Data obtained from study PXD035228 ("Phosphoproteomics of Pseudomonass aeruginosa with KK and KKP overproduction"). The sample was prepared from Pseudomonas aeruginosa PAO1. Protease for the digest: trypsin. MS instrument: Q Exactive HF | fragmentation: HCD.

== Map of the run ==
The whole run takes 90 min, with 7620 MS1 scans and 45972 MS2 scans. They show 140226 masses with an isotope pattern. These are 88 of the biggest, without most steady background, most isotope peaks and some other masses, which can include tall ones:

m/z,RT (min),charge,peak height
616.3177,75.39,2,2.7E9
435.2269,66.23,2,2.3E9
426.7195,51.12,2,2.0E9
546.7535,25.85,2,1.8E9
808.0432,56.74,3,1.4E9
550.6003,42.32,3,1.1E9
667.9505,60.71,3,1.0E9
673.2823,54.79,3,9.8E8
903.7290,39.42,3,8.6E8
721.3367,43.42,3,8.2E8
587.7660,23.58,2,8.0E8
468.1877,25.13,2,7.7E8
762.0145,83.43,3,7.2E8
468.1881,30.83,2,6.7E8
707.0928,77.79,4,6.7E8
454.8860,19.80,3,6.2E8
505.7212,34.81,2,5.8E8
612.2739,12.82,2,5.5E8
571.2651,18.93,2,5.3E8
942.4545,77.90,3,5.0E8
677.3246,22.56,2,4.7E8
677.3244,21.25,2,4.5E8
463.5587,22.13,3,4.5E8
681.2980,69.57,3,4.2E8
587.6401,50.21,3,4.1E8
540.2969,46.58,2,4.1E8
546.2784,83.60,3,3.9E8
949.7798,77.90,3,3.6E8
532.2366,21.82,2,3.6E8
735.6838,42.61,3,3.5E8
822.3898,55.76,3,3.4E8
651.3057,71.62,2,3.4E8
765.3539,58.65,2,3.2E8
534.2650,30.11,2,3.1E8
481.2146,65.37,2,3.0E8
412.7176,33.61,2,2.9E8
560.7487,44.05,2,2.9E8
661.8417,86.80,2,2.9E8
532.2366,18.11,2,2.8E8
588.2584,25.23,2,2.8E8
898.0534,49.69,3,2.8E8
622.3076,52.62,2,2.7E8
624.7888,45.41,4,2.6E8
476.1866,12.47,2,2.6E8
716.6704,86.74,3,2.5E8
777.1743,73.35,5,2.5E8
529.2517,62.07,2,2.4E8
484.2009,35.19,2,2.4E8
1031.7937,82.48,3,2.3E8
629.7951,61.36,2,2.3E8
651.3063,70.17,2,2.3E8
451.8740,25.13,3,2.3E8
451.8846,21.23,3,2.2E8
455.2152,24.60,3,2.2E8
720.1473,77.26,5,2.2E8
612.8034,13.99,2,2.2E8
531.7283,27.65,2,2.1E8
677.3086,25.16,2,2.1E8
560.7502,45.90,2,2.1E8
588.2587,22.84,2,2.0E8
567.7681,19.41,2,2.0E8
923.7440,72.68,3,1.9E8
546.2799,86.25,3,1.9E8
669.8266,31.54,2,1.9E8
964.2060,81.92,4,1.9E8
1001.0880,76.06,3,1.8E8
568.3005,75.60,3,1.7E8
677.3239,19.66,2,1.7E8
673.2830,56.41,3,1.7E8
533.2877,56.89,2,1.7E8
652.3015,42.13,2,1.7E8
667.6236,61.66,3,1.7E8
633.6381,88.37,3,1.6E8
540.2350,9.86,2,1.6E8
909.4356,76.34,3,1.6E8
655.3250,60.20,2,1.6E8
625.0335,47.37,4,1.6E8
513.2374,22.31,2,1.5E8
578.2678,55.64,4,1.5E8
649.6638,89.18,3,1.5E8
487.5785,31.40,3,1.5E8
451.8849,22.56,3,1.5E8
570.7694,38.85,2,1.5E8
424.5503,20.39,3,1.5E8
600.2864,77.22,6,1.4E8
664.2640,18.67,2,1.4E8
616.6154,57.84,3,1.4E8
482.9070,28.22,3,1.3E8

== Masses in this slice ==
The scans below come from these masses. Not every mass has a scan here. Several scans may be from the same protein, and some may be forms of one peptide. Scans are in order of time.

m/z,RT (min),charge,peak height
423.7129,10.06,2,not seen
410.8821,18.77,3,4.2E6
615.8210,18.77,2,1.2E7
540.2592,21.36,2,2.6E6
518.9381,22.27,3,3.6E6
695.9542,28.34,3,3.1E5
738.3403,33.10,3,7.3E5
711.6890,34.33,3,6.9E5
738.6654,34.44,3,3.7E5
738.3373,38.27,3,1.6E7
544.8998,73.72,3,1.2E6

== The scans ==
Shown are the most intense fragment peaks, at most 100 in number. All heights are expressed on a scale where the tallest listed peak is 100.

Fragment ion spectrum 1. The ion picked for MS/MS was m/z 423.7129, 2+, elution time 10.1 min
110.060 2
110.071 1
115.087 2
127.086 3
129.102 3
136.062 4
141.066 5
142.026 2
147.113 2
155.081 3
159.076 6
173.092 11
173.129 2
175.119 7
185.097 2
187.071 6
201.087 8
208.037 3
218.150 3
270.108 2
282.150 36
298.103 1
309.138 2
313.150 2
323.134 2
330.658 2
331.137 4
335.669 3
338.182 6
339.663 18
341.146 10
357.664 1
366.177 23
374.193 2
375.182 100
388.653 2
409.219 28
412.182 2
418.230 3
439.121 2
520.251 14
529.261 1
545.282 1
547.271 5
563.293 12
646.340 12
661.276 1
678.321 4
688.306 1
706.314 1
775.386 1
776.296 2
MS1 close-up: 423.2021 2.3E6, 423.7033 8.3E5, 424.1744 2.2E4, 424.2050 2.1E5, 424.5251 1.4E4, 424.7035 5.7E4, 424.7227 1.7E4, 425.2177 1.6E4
Identified fragments: y1 +K = 147.11 | y2 +A = 218.15 | y4 +AE = 418.23 | y5 +E = 547.27 | y6 +V = 646.34 | y7 +E = 775.39 | b2 +AE = 201.09 | y1-H2O = 129.10 | y5-H2O = 529.26 | a2 = 173.09
Top hit: AEVEAEAK (0.95)
Protein: Outer membrane porin F (oprF, P13794)

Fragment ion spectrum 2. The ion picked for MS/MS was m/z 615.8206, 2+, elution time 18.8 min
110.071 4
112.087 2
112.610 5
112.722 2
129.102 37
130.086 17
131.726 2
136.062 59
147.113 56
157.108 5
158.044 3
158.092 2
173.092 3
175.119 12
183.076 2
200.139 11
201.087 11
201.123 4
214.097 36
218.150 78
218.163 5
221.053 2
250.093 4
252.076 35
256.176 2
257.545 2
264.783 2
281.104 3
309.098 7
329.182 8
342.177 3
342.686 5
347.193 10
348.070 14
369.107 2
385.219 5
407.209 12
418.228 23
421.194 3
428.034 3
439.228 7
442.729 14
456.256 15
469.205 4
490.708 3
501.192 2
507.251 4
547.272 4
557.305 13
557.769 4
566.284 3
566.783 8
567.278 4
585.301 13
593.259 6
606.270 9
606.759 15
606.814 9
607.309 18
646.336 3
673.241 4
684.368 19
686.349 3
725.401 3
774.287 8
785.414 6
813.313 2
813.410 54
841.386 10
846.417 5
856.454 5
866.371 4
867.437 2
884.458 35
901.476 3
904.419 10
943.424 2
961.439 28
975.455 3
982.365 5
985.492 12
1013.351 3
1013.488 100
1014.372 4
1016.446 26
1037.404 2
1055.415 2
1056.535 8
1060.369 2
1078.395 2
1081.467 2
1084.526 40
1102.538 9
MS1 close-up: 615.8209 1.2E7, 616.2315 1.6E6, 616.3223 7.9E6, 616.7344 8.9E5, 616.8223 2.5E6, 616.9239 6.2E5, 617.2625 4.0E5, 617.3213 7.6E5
Compared with scan 1, the neutral mass is about 384.22 Da heavier. The peaks in common include that scan's y1, y2, y4, y5 and y6. Shifted by that mass: scan 1's b2 to 585.30 (b5 here).
Identified fragments: y1 +K = 147.11 | y2 +A = 218.15 | y3 +E = 347.19 | y4 +A = 418.23 | y5 +E = 547.27 | y6 +V = 646.34 | y8 +AE = 846.42 | y9 +E = 975.46 | b2 +RV = 256.18 | b3 +E = 385.22 | b4 +A = 456.26 | b5 +E = 585.30 | b6 +V = 684.37 | b6++ = 342.69 | b7 +E = 813.41 | b7++ = 407.21 | b8++ +A = 442.73 | b9 +E = 1013.49 | b9++ = 507.25 | b10 +A = 1084.53 | y1-H2O = 129.10 | y1-NH3 = 130.09 | y2-H2O = 200.14 | y2-NH3 = 201.12 | y3-H2O = 329.18 | b4-NH3 = 439.23 | a5 = 557.31 | a7 = 785.41 | a9 = 985.49 | a10 = 1056.54 | parent-H2O++ = 606.81 | parent-NH3++ = 607.31 | int(EA-CO) = 173.09 | int(EA-H2O) = 183.08 | int(EA) = 201.09 | imm R-NH3 = 112.09
Top hit: RVEAEVEAEAK (0.99)
Protein: Outer membrane porin F (oprF, P13794)

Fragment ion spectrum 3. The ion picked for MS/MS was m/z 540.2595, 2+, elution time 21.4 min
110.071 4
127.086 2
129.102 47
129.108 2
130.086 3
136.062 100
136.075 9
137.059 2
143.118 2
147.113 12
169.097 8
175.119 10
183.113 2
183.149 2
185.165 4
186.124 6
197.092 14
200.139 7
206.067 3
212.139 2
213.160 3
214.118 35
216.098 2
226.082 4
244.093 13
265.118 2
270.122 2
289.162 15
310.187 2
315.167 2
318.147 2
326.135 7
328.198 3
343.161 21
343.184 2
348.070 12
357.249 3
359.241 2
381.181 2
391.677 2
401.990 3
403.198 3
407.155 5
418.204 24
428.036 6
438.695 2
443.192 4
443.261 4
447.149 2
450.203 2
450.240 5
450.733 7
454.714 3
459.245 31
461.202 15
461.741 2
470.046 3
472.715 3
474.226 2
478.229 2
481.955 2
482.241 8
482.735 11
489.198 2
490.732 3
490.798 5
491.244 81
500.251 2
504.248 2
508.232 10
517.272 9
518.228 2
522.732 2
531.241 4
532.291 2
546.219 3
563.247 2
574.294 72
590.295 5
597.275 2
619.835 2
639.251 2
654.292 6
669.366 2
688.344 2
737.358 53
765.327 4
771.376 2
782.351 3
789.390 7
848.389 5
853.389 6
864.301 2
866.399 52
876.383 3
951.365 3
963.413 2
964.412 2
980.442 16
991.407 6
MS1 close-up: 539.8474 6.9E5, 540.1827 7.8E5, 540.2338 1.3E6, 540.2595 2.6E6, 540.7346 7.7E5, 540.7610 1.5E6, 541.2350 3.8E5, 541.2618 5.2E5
Identified fragments: y1 +R = 175.12 | y3 +GG = 289.16 | y4 +E = 418.20 | y5 +V = 517.27 | y6 +G = 574.29 | y7 +Y = 737.36 | y8 +E = 866.40 | y9 +N = 980.44 | b2 +VN = 214.12 | b3 +E = 343.16 | b5 +YG = 563.25 | y9-NH3 = 963.41 | b2-NH3 = 197.09 | b3-NH3 = 326.14 | b4-NH3 = 489.20 | b5-NH3 = 546.22 | a2 = 186.12 | a3 = 315.17 | int(NE-CO) = 216.10 | int(NE-H2O) = 226.08 | int(NE) = 244.09 | int(NEY) = 407.16 | imm Y = 136.08 | y9-NH3 isotope = 964.41
Top hit: VNEYGVEGGR (0.99)
Protein: Outer membrane porin F (oprF, P13794)

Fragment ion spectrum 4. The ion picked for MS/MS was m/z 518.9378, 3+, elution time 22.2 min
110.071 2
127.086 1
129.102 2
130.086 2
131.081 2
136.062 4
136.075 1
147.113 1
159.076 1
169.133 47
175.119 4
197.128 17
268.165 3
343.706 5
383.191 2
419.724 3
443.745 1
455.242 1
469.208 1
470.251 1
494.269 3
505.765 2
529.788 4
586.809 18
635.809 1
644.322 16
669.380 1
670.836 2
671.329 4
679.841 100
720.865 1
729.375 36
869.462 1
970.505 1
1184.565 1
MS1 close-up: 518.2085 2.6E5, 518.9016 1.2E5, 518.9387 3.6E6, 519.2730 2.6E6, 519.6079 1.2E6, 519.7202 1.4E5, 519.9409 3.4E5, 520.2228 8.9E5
Identified fragments: y1 +R = 175.12 | y6++ = 343.71 | y8++ +AE = 443.75 | y9++ +T = 494.27 | y10++ +A = 529.79 | y11++ +N = 586.81 | y12++ +D = 644.32 | y13++ +A = 679.84 | y14++ +V = 729.38 | b2 +PV = 197.13 | b3 +A = 268.17 | b4 +D = 383.19 | y6-NH3 = 669.38 | y8-NH3 = 869.46 | y9-NH3 = 970.51 | y12-NH3++ = 635.81 | y13-H2O++ = 670.84 | y13-NH3++ = 671.33 | y14-NH3++ = 720.87 | a2 = 169.13
Top hit: PVADNATAEGRAINR (0.99)
Protein: Outer membrane porin F (oprF, P13794)

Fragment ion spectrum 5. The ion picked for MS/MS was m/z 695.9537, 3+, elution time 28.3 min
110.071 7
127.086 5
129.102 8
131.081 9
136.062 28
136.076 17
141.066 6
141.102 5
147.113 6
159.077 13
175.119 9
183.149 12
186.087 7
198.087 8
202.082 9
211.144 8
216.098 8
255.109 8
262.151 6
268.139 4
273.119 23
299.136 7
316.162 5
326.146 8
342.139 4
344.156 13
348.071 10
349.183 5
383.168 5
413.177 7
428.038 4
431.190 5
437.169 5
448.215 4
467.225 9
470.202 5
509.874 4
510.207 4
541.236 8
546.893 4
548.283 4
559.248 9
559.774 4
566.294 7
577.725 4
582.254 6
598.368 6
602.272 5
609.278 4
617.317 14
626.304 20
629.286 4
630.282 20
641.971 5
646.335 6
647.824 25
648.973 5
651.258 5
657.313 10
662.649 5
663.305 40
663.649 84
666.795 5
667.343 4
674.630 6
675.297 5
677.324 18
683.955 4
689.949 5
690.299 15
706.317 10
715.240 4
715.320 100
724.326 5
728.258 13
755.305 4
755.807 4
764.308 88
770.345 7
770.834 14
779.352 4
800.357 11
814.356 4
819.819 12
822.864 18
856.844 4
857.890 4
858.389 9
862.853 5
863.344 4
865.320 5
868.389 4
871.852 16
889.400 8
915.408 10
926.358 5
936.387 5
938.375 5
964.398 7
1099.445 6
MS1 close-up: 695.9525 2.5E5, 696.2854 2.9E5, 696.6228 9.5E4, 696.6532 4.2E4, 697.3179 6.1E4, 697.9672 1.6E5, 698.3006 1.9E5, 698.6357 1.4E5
Identified fragments: y1 +R = 175.12 | y2 +S = 262.15 | y3 +S = 349.18 | y6 +PS(+79.97)D = 728.26 | y7 +H = 865.32 | y10++ +TST = 577.73 | y11++ +F = 651.26 | y13++ +PE = 764.31 | y15++ +SQ = 871.85 | y18++ +GGA = 964.40 | b2 +AS = 159.08 | b3 +G = 216.10 | b4 +G = 273.12 | b5 +A = 344.16 | b6 +S = 431.19 | b7 +Q = 559.25 | y6-H3PO4 = 630.28 | y8-H3PO4 = 868.39 | y11-H3PO4++ = 602.27 | y12-H3PO4++ = 666.80 | y13-H3PO4++ = 715.32 | y13-H2O++ = 755.31 | y14-H3PO4++ = 779.35 | y14-NH3++ = 819.82 | y15-H3PO4++ = 822.86 | y15-H2O++ = 862.85 | y15-NH3++ = 863.34 | y16-H3PO4++ = 858.39 | y18-H3PO4++ = 915.41 | b2-H2O = 141.07 | b3-H2O = 198.09 | b4-H2O = 255.11 | b5-H2O = 326.15 | b6-H2O = 413.18 | b7-H2O = 541.24 | a2 = 131.08 | a5 = 316.16 | parent-H2O+++ = 689.95 | int(GGA) = 186.09 | int(SGG) = 202.08 | imm H = 110.07 | y13-H2O++ isotope = 755.81
Top hit: ASGGASQPEFTSTHPS(+79.97)DSSR (0.95)
Protein: Peptidase M48 domain-containing protein (PA4632, Q9HVF9)

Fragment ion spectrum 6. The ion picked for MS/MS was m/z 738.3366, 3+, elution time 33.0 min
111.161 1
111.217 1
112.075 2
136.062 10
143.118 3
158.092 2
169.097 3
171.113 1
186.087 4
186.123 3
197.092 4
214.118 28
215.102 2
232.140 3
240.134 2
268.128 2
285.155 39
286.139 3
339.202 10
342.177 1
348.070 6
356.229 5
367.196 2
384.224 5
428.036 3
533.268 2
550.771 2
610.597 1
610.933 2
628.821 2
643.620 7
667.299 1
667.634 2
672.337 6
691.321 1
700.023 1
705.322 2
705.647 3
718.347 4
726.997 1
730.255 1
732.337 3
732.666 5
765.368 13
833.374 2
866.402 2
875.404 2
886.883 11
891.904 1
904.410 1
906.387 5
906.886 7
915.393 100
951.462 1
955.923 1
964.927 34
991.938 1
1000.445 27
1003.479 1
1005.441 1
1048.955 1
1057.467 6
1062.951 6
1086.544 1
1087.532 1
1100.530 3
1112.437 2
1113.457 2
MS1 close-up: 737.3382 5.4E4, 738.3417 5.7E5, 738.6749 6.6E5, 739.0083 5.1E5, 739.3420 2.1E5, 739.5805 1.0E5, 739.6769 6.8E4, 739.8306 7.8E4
Identified fragments: y2 +GR = 232.14 | y5 +TAE = 533.27 | y7 +NA = 718.35 | y8 +D = 833.37 | y9 +A = 904.41 | y10 +V = 1003.48 | y11 +P = 1100.53 | y11++ = 550.77 | y12++ +R = 628.82 | y13++ +S = 672.34 | y15++ +GE = 765.37 | y16++ +Y(+79.97) = 886.88 | y17++ +G = 915.39 | y18++ +V = 964.93 | y18+++ = 643.62 | y19++ +A = 1000.45 | y19+++ = 667.30 | y20++ +N = 1057.47 | b2 +VN = 214.12 | b3 +A = 285.16 | b4 +V = 384.22 | y1-NH3 = 158.09 | y17-H2O++ = 906.39 | y17-NH3++ = 906.89 | y18-H2O++ = 955.92 | y19-NH3++ = 991.94 | y20-NH3++ = 1048.96 | b2-NH3 = 197.09 | b3-NH3 = 268.13 | b4-NH3 = 367.20 | a2 = 186.12 | a4 = 356.23 | parent-H2O+++ = 732.34 | parent-NH3+++ = 732.67 | int(AV-CO) = 143.12 | int(AV) = 171.11 | int(NA) = 186.09 | int(VAD) = 286.14 | int(NAVG) = 342.18 | y19+++ isotope = 667.63
Top hit: VNAVGY(+79.97)GESRPVADNATAEGR (0.99)
Protein: Outer membrane porin F (oprF, P13794)

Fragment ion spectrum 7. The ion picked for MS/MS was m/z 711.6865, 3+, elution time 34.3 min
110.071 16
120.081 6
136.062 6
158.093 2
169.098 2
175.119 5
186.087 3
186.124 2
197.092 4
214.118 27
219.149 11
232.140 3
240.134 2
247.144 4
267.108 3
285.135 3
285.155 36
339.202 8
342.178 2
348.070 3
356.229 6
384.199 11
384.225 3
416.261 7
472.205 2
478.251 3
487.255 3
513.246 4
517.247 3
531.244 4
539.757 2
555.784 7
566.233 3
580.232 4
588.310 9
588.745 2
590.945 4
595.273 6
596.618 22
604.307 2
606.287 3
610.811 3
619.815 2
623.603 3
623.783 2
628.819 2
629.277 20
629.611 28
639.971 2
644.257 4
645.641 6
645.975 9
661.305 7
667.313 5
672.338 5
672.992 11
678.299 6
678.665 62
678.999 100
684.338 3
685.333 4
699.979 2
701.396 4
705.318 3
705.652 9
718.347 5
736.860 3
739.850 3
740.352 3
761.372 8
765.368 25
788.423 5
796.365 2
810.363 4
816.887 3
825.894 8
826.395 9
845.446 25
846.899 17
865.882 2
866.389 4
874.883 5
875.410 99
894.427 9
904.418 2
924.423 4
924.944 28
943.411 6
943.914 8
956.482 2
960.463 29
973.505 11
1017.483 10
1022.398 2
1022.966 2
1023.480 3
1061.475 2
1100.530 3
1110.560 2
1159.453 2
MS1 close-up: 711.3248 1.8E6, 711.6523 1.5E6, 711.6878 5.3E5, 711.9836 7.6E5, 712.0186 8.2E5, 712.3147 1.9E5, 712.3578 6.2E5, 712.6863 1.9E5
Against scan 6, this peptide measures about 79.95 Da lighter. The peaks in common include that scan's b3, b4, y2, y7, y9, y11, y12++ and y13++. Moved by the same mass, divided by the ion's charge: scan 6's y16++ to 846.90, y17++ to 875.41, y18++ to 924.94, y19++ to 960.46, y20++ to 1017.48.
Identified fragments: y1 +R = 175.12 | y2 +G = 232.14 | y7 = 718.35 | y9 +AD = 904.42 | y11 +PV = 1100.53 | y12++ +R = 628.82 | y13++ +S = 672.34 | y14++ +E = 736.86 | y16++ +YG = 846.90 | y17++ +G = 875.41 | y18++ +V = 924.94 | y19++ +A = 960.46 | y20++ +N = 1017.48 | b2 +VN = 214.12 | b3 +A = 285.16 | b4 +V = 384.23 | b6 +GY = 604.31 | b15++ = 765.37 | y1-NH3 = 158.09 | y12-H2O++ = 619.82 | b2-NH3 = 197.09 | a2 = 186.12 | a4 = 356.23 | int(NAVG) = 342.18
Top hit: VNAVGYGESRPVADNATAEGR (0.99)
Protein: Outer membrane porin F (oprF, P13794)

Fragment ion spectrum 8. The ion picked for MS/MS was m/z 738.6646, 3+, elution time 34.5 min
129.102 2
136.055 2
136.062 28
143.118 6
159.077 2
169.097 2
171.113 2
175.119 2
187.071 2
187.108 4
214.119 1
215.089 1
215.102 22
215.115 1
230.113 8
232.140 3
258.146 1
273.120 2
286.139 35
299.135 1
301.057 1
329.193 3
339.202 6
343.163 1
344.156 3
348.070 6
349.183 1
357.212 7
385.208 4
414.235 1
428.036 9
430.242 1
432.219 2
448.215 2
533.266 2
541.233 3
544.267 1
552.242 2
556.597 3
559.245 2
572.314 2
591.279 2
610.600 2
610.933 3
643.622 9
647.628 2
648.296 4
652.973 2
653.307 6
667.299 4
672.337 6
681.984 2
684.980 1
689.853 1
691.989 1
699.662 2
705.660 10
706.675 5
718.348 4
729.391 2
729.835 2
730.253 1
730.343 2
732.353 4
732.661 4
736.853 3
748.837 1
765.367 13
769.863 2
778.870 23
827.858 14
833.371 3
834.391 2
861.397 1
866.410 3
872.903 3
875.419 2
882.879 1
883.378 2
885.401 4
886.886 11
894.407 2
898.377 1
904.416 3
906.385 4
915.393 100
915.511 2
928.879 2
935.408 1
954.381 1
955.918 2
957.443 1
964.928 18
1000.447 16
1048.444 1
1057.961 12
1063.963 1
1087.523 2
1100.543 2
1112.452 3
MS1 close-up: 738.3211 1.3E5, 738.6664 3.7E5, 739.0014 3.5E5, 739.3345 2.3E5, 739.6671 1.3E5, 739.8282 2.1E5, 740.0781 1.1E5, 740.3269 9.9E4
Compared with scan 6, the neutral mass is about 0.98 Da heavier. Shared peaks include that scan's y13++, y15++, y16++, y17++, y18++, y18+++, y19++ and y19+++. Shifted by that mass, divided by the ion's charge: scan 6's b2 to 215.10, b3 to 286.14, b4 to 385.21, y20++ to 1057.96.
Identified fragments: y1 +R = 175.12 | y2 +G = 232.14 | y4 +AE = 432.22 | y5 +T = 533.27 | y7 +NA = 718.35 | y8 +D = 833.37 | y9 +A = 904.42 | y13++ = 672.34 | y14++ +E = 736.85 | y15++ +G = 765.37 | y16++ +Y(+79.97) = 886.89 | y17++ +G = 915.39 | y18++ +V = 964.93 | y18+++ = 643.62 | y19++ +A = 1000.45 | y19+++ = 667.30 | y20++ +N(+0.98) = 1057.96 | b2 +VN(+0.98) = 215.10 | b3 +A = 286.14 | b4 +V = 385.21 | y2-NH3 = 215.12 | y3-NH3 = 344.16 | y17-H2O++ = 906.39 | y18-H2O++ = 955.92 | b17-H2O++ = 882.88 | b17-NH3++ = 883.38 | a2 = 187.11 | a3 = 258.15 | a4 = 357.21 | parent-H2O+++ = 732.66 | int(AV-CO) = 143.12 | int(N(+0.98)A-CO) = 159.08 | int(AV) = 171.11 | int(N(+0.98)A) = 187.07 | int(GY(+79.97)) = 301.06 | int(N(+0.98)AVG) = 343.16
Top hit: VN(+0.98)AVGY(+79.97)GESRPVADNATAEGR (0.90)
Protein: Outer membrane porin F (oprF, P13794)

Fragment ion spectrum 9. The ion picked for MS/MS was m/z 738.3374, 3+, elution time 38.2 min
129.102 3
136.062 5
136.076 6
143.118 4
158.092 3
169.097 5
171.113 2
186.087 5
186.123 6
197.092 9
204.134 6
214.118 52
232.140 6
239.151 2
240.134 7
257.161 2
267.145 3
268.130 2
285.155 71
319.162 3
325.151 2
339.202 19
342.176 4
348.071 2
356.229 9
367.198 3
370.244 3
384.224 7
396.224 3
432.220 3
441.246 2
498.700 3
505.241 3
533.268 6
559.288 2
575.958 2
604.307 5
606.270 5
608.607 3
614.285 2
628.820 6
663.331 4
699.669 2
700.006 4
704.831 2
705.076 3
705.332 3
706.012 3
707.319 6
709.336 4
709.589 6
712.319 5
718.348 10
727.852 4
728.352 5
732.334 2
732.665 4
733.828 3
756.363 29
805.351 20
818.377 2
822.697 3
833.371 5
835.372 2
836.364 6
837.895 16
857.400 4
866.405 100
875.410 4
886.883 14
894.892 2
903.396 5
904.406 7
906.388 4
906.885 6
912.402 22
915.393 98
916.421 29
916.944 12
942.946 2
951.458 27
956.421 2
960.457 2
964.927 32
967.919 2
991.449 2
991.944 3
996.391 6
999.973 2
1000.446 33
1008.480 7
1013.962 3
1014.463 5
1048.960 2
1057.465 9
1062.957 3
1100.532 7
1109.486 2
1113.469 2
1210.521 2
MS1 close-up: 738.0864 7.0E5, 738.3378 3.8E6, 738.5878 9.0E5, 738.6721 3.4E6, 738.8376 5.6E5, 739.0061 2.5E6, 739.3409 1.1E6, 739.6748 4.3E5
Same precursor as scan 6, but 5 min later. A modification may sit on another residue here, which would move the fragments between the two sites. Recurring here: that scan's y9, y11, y12++, y16++, y17++, y18++, y19++ and y20++.
Identified fragments: y2 +GR = 232.14 | y4 +AE = 432.22 | y5 +T = 533.27 | y7 +NA = 718.35 | y8 +D = 833.37 | y9 +A = 904.41 | y11 +PV = 1100.53 | y12++ +R = 628.82 | y13++ +S(+79.97) = 712.32 | y16++ +YGE = 886.88 | y17++ +G = 915.39 | y18++ +V = 964.93 | y19++ +A = 1000.45 | y20++ +N = 1057.47 | b2 +VN = 214.12 | b3 +A = 285.16 | b4 +V = 384.22 | b5 +G = 441.25 | b6 +Y = 604.31 | b10 = 1113.47 | b11 +P = 1210.52 | b15++ = 805.35 | y1-NH3 = 158.09 | y13-H3PO4++ = 663.33 | y14-H3PO4++ = 727.85 | y16-H3PO4++ = 837.90 | y17-H3PO4++ = 866.41 | y17-H2O++ = 906.39 | y17-NH3++ = 906.89 | y18-NH3++ = 956.42 | y19-H3PO4++ = 951.46 | y20-H3PO4++ = 1008.48 | y20-NH3++ = 1048.96 | b2-NH3 = 197.09 | b3-H2O = 267.15 | b3-NH3 = 268.13 | b4-NH3 = 367.20 | b15-H3PO4++ = 756.36 | a2 = 186.12 | a3 = 257.16 | a4 = 356.23 | parent-H2O+++ = 732.33 | parent-NH3+++ = 732.67 | int(AV-CO) = 143.12 | int(AV) = 171.11 | int(NA) = 186.09 | int(NAVG) = 342.18 | imm Y = 136.08 | y14-H3PO4++ isotope = 728.35
Top hit: VNAVGYGES(+79.97)RPVADNATAEGR (0.99)
Protein: Outer membrane porin F (oprF, P13794)

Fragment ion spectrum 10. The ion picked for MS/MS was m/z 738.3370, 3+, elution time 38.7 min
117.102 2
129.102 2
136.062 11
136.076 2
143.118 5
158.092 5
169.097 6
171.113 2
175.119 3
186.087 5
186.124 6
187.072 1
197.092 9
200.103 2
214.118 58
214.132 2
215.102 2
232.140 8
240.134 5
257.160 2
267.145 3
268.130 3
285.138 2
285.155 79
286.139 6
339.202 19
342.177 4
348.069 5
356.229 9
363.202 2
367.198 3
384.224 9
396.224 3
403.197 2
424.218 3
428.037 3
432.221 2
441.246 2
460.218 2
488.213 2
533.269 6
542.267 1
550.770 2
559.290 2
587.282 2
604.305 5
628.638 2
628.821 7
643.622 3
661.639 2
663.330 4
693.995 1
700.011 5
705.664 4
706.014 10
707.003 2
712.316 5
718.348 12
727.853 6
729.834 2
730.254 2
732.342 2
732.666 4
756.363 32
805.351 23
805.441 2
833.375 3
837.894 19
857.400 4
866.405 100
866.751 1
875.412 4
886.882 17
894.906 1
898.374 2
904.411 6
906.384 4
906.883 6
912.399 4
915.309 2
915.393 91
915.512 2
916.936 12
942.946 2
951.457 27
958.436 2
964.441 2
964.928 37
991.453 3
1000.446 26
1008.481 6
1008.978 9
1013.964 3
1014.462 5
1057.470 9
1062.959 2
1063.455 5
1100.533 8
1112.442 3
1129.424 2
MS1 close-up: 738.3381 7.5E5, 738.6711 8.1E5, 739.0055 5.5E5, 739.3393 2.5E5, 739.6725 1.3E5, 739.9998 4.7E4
The same precursor as scan 6, but 6 min later. A modification may sit on another residue here, which would move the fragments between the two sites. Recurring here: scan 6's y11++, y12++, y16++, y17++, y18++, y18+++, y19++ and y20++.
Identified fragments: y1 +R = 175.12 | y2 +G = 232.14 | y4 +AE = 432.22 | y5 +T = 533.27 | y7 +NA = 718.35 | y8 +D = 833.38 | y9 +A = 904.41 | y11 +PV = 1100.53 | y11++ = 550.77 | y12++ +R = 628.82 | y13++ +S(+79.97) = 712.32 | y16++ +YGE = 886.88 | y17++ +G = 915.39 | y18++ +V = 964.93 | y18+++ = 643.62 | y19++ +A = 1000.45 | y20++ +N = 1057.47 | b2 +VN = 214.12 | b3 +A = 285.16 | b4 +V = 384.22 | b5 +G = 441.25 | b6 +Y = 604.31 | b15++ = 805.35 | y1-NH3 = 158.09 | y2-H2O = 214.13 | y13-H3PO4++ = 663.33 | y14-H3PO4++ = 727.85 | y16-H3PO4++ = 837.89 | y17-H3PO4++ = 866.41 | y17-H2O++ = 906.38 | y17-NH3++ = 906.88 | y19-H3PO4++ = 951.46 | y20-H3PO4++ = 1008.48 | b2-NH3 = 197.09 | b3-H2O = 267.15 | b3-NH3 = 268.13 | b4-NH3 = 367.20 | b5-NH3 = 424.22 | b6-NH3 = 587.28 | b15-H3PO4++ = 756.36 | a2 = 186.12 | a3 = 257.16 | a4 = 356.23 | parent-NH3+++ = 732.67 | int(AV-CO) = 143.12 | int(AV) = 171.11 | int(NA) = 186.09 | int(GE) = 187.07 | int(VAD) = 286.14 | int(NAVG) = 342.18 | imm Y = 136.08 | y20-H3PO4++ isotope = 1008.98
Top hit: VNAVGYGES(+79.97)RPVADNATAEGR (0.99)
Protein: Outer membrane porin F (oprF, P13794)

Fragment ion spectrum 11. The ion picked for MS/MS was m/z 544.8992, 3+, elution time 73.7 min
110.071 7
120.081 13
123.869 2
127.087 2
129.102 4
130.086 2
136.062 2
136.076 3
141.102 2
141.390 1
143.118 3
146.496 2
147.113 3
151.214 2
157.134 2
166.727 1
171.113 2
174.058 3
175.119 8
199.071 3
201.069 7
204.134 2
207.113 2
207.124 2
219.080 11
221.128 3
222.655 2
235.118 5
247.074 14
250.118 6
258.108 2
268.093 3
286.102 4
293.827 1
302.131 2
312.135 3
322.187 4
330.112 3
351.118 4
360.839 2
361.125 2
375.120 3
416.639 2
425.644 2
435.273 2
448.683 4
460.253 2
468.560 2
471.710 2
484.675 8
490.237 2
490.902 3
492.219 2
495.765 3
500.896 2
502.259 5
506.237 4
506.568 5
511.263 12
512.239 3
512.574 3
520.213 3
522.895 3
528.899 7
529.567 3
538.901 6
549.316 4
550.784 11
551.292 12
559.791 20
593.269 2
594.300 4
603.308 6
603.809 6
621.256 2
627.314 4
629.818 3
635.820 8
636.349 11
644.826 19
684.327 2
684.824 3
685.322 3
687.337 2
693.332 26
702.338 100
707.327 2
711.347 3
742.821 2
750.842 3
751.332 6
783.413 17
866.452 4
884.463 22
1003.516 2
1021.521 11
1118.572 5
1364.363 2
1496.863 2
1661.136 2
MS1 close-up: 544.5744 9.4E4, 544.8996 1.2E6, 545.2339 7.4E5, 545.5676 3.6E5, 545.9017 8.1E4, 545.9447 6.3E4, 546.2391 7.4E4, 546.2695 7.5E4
Identified fragments: y1 +R = 175.12 | y2 +F = 322.19 | y3 +L = 435.27 | y4 +N = 549.32 | y5 +S = 636.35 | y6 +F = 783.41 | y7 +T = 884.46 | y8 +H = 1021.52 | y8++ = 511.26 | y9 +P = 1118.57 | y9++ = 559.79 | y10++ +S = 603.31 | y12++ +DT(+79.97) = 751.33 | b2 +MD = 247.07 | b6++ = 375.12 | b7++ +T = 425.64 | y7-H2O = 866.45 | y8-H2O = 1003.52 | y8-H2O++ = 502.26 | y9-H2O++ = 550.78 | y10-H2O++ = 594.30 | y11-H3PO4++ = 644.83 | y12-H3PO4++ = 702.34 | y12-NH3++ = 742.82 | b3-H3PO4 = 330.11 | b7-H2O++ = 416.64 | a2 = 219.08 | parent-H3PO4+++ = 512.24 | parent-H2O+++ = 538.90 | int(PH-CO) = 207.12 | int(PH) = 235.12 | imm H = 110.07 | imm F = 120.08 | parent-H3PO4+++ isotope = 512.57 | y10++ isotope = 603.81
Top hit: MDT(+79.97)SPHTFSNLFR (0.60); MDTS(+79.97)PHTFSNLFR (0.35)
The peaks do not settle the modification site.
Protein: DUF2789 domain-containing protein (CAZ10_06060, A0A071KZB7)

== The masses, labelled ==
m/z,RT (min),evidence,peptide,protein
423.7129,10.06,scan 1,AEVEAEAK,oprF
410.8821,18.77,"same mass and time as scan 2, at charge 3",RVEAEVEAEAK,oprF
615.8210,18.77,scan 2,RVEAEVEAEAK,oprF
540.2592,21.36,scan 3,VNEYGVEGGR,oprF
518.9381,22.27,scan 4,PVADNATAEGRAINR,oprF
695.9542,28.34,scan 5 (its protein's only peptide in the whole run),ASGGASQPEFTSTHPS(+79.97)DSSR,Peptidase M48 domain-containing protein (Q9HVF9) (rests on one peptide)
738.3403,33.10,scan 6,VNAVGY(+79.97)GESRPVADNATAEGR,oprF
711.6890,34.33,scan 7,VNAVGYGESRPVADNATAEGR,oprF
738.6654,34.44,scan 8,VN(+0.98)AVGY(+79.97)GESRPVADNATAEGR,oprF
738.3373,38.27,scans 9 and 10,VNAVGYGES(+79.97)RPVADNATAEGR,oprF
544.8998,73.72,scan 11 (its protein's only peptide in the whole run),MDT(+79.97)SPHTFSNLFR (site uncertain),DUF2789 domain-containing protein (A0A071KZB7) (rests on one peptide)

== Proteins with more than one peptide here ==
- Scans 1, 2, 3, 4, 6, 7, 8, 9 and 10: 5 peptides of Outer membrane porin F (oprF, P13794). These scans cover residues 305-350 of its 350 residues.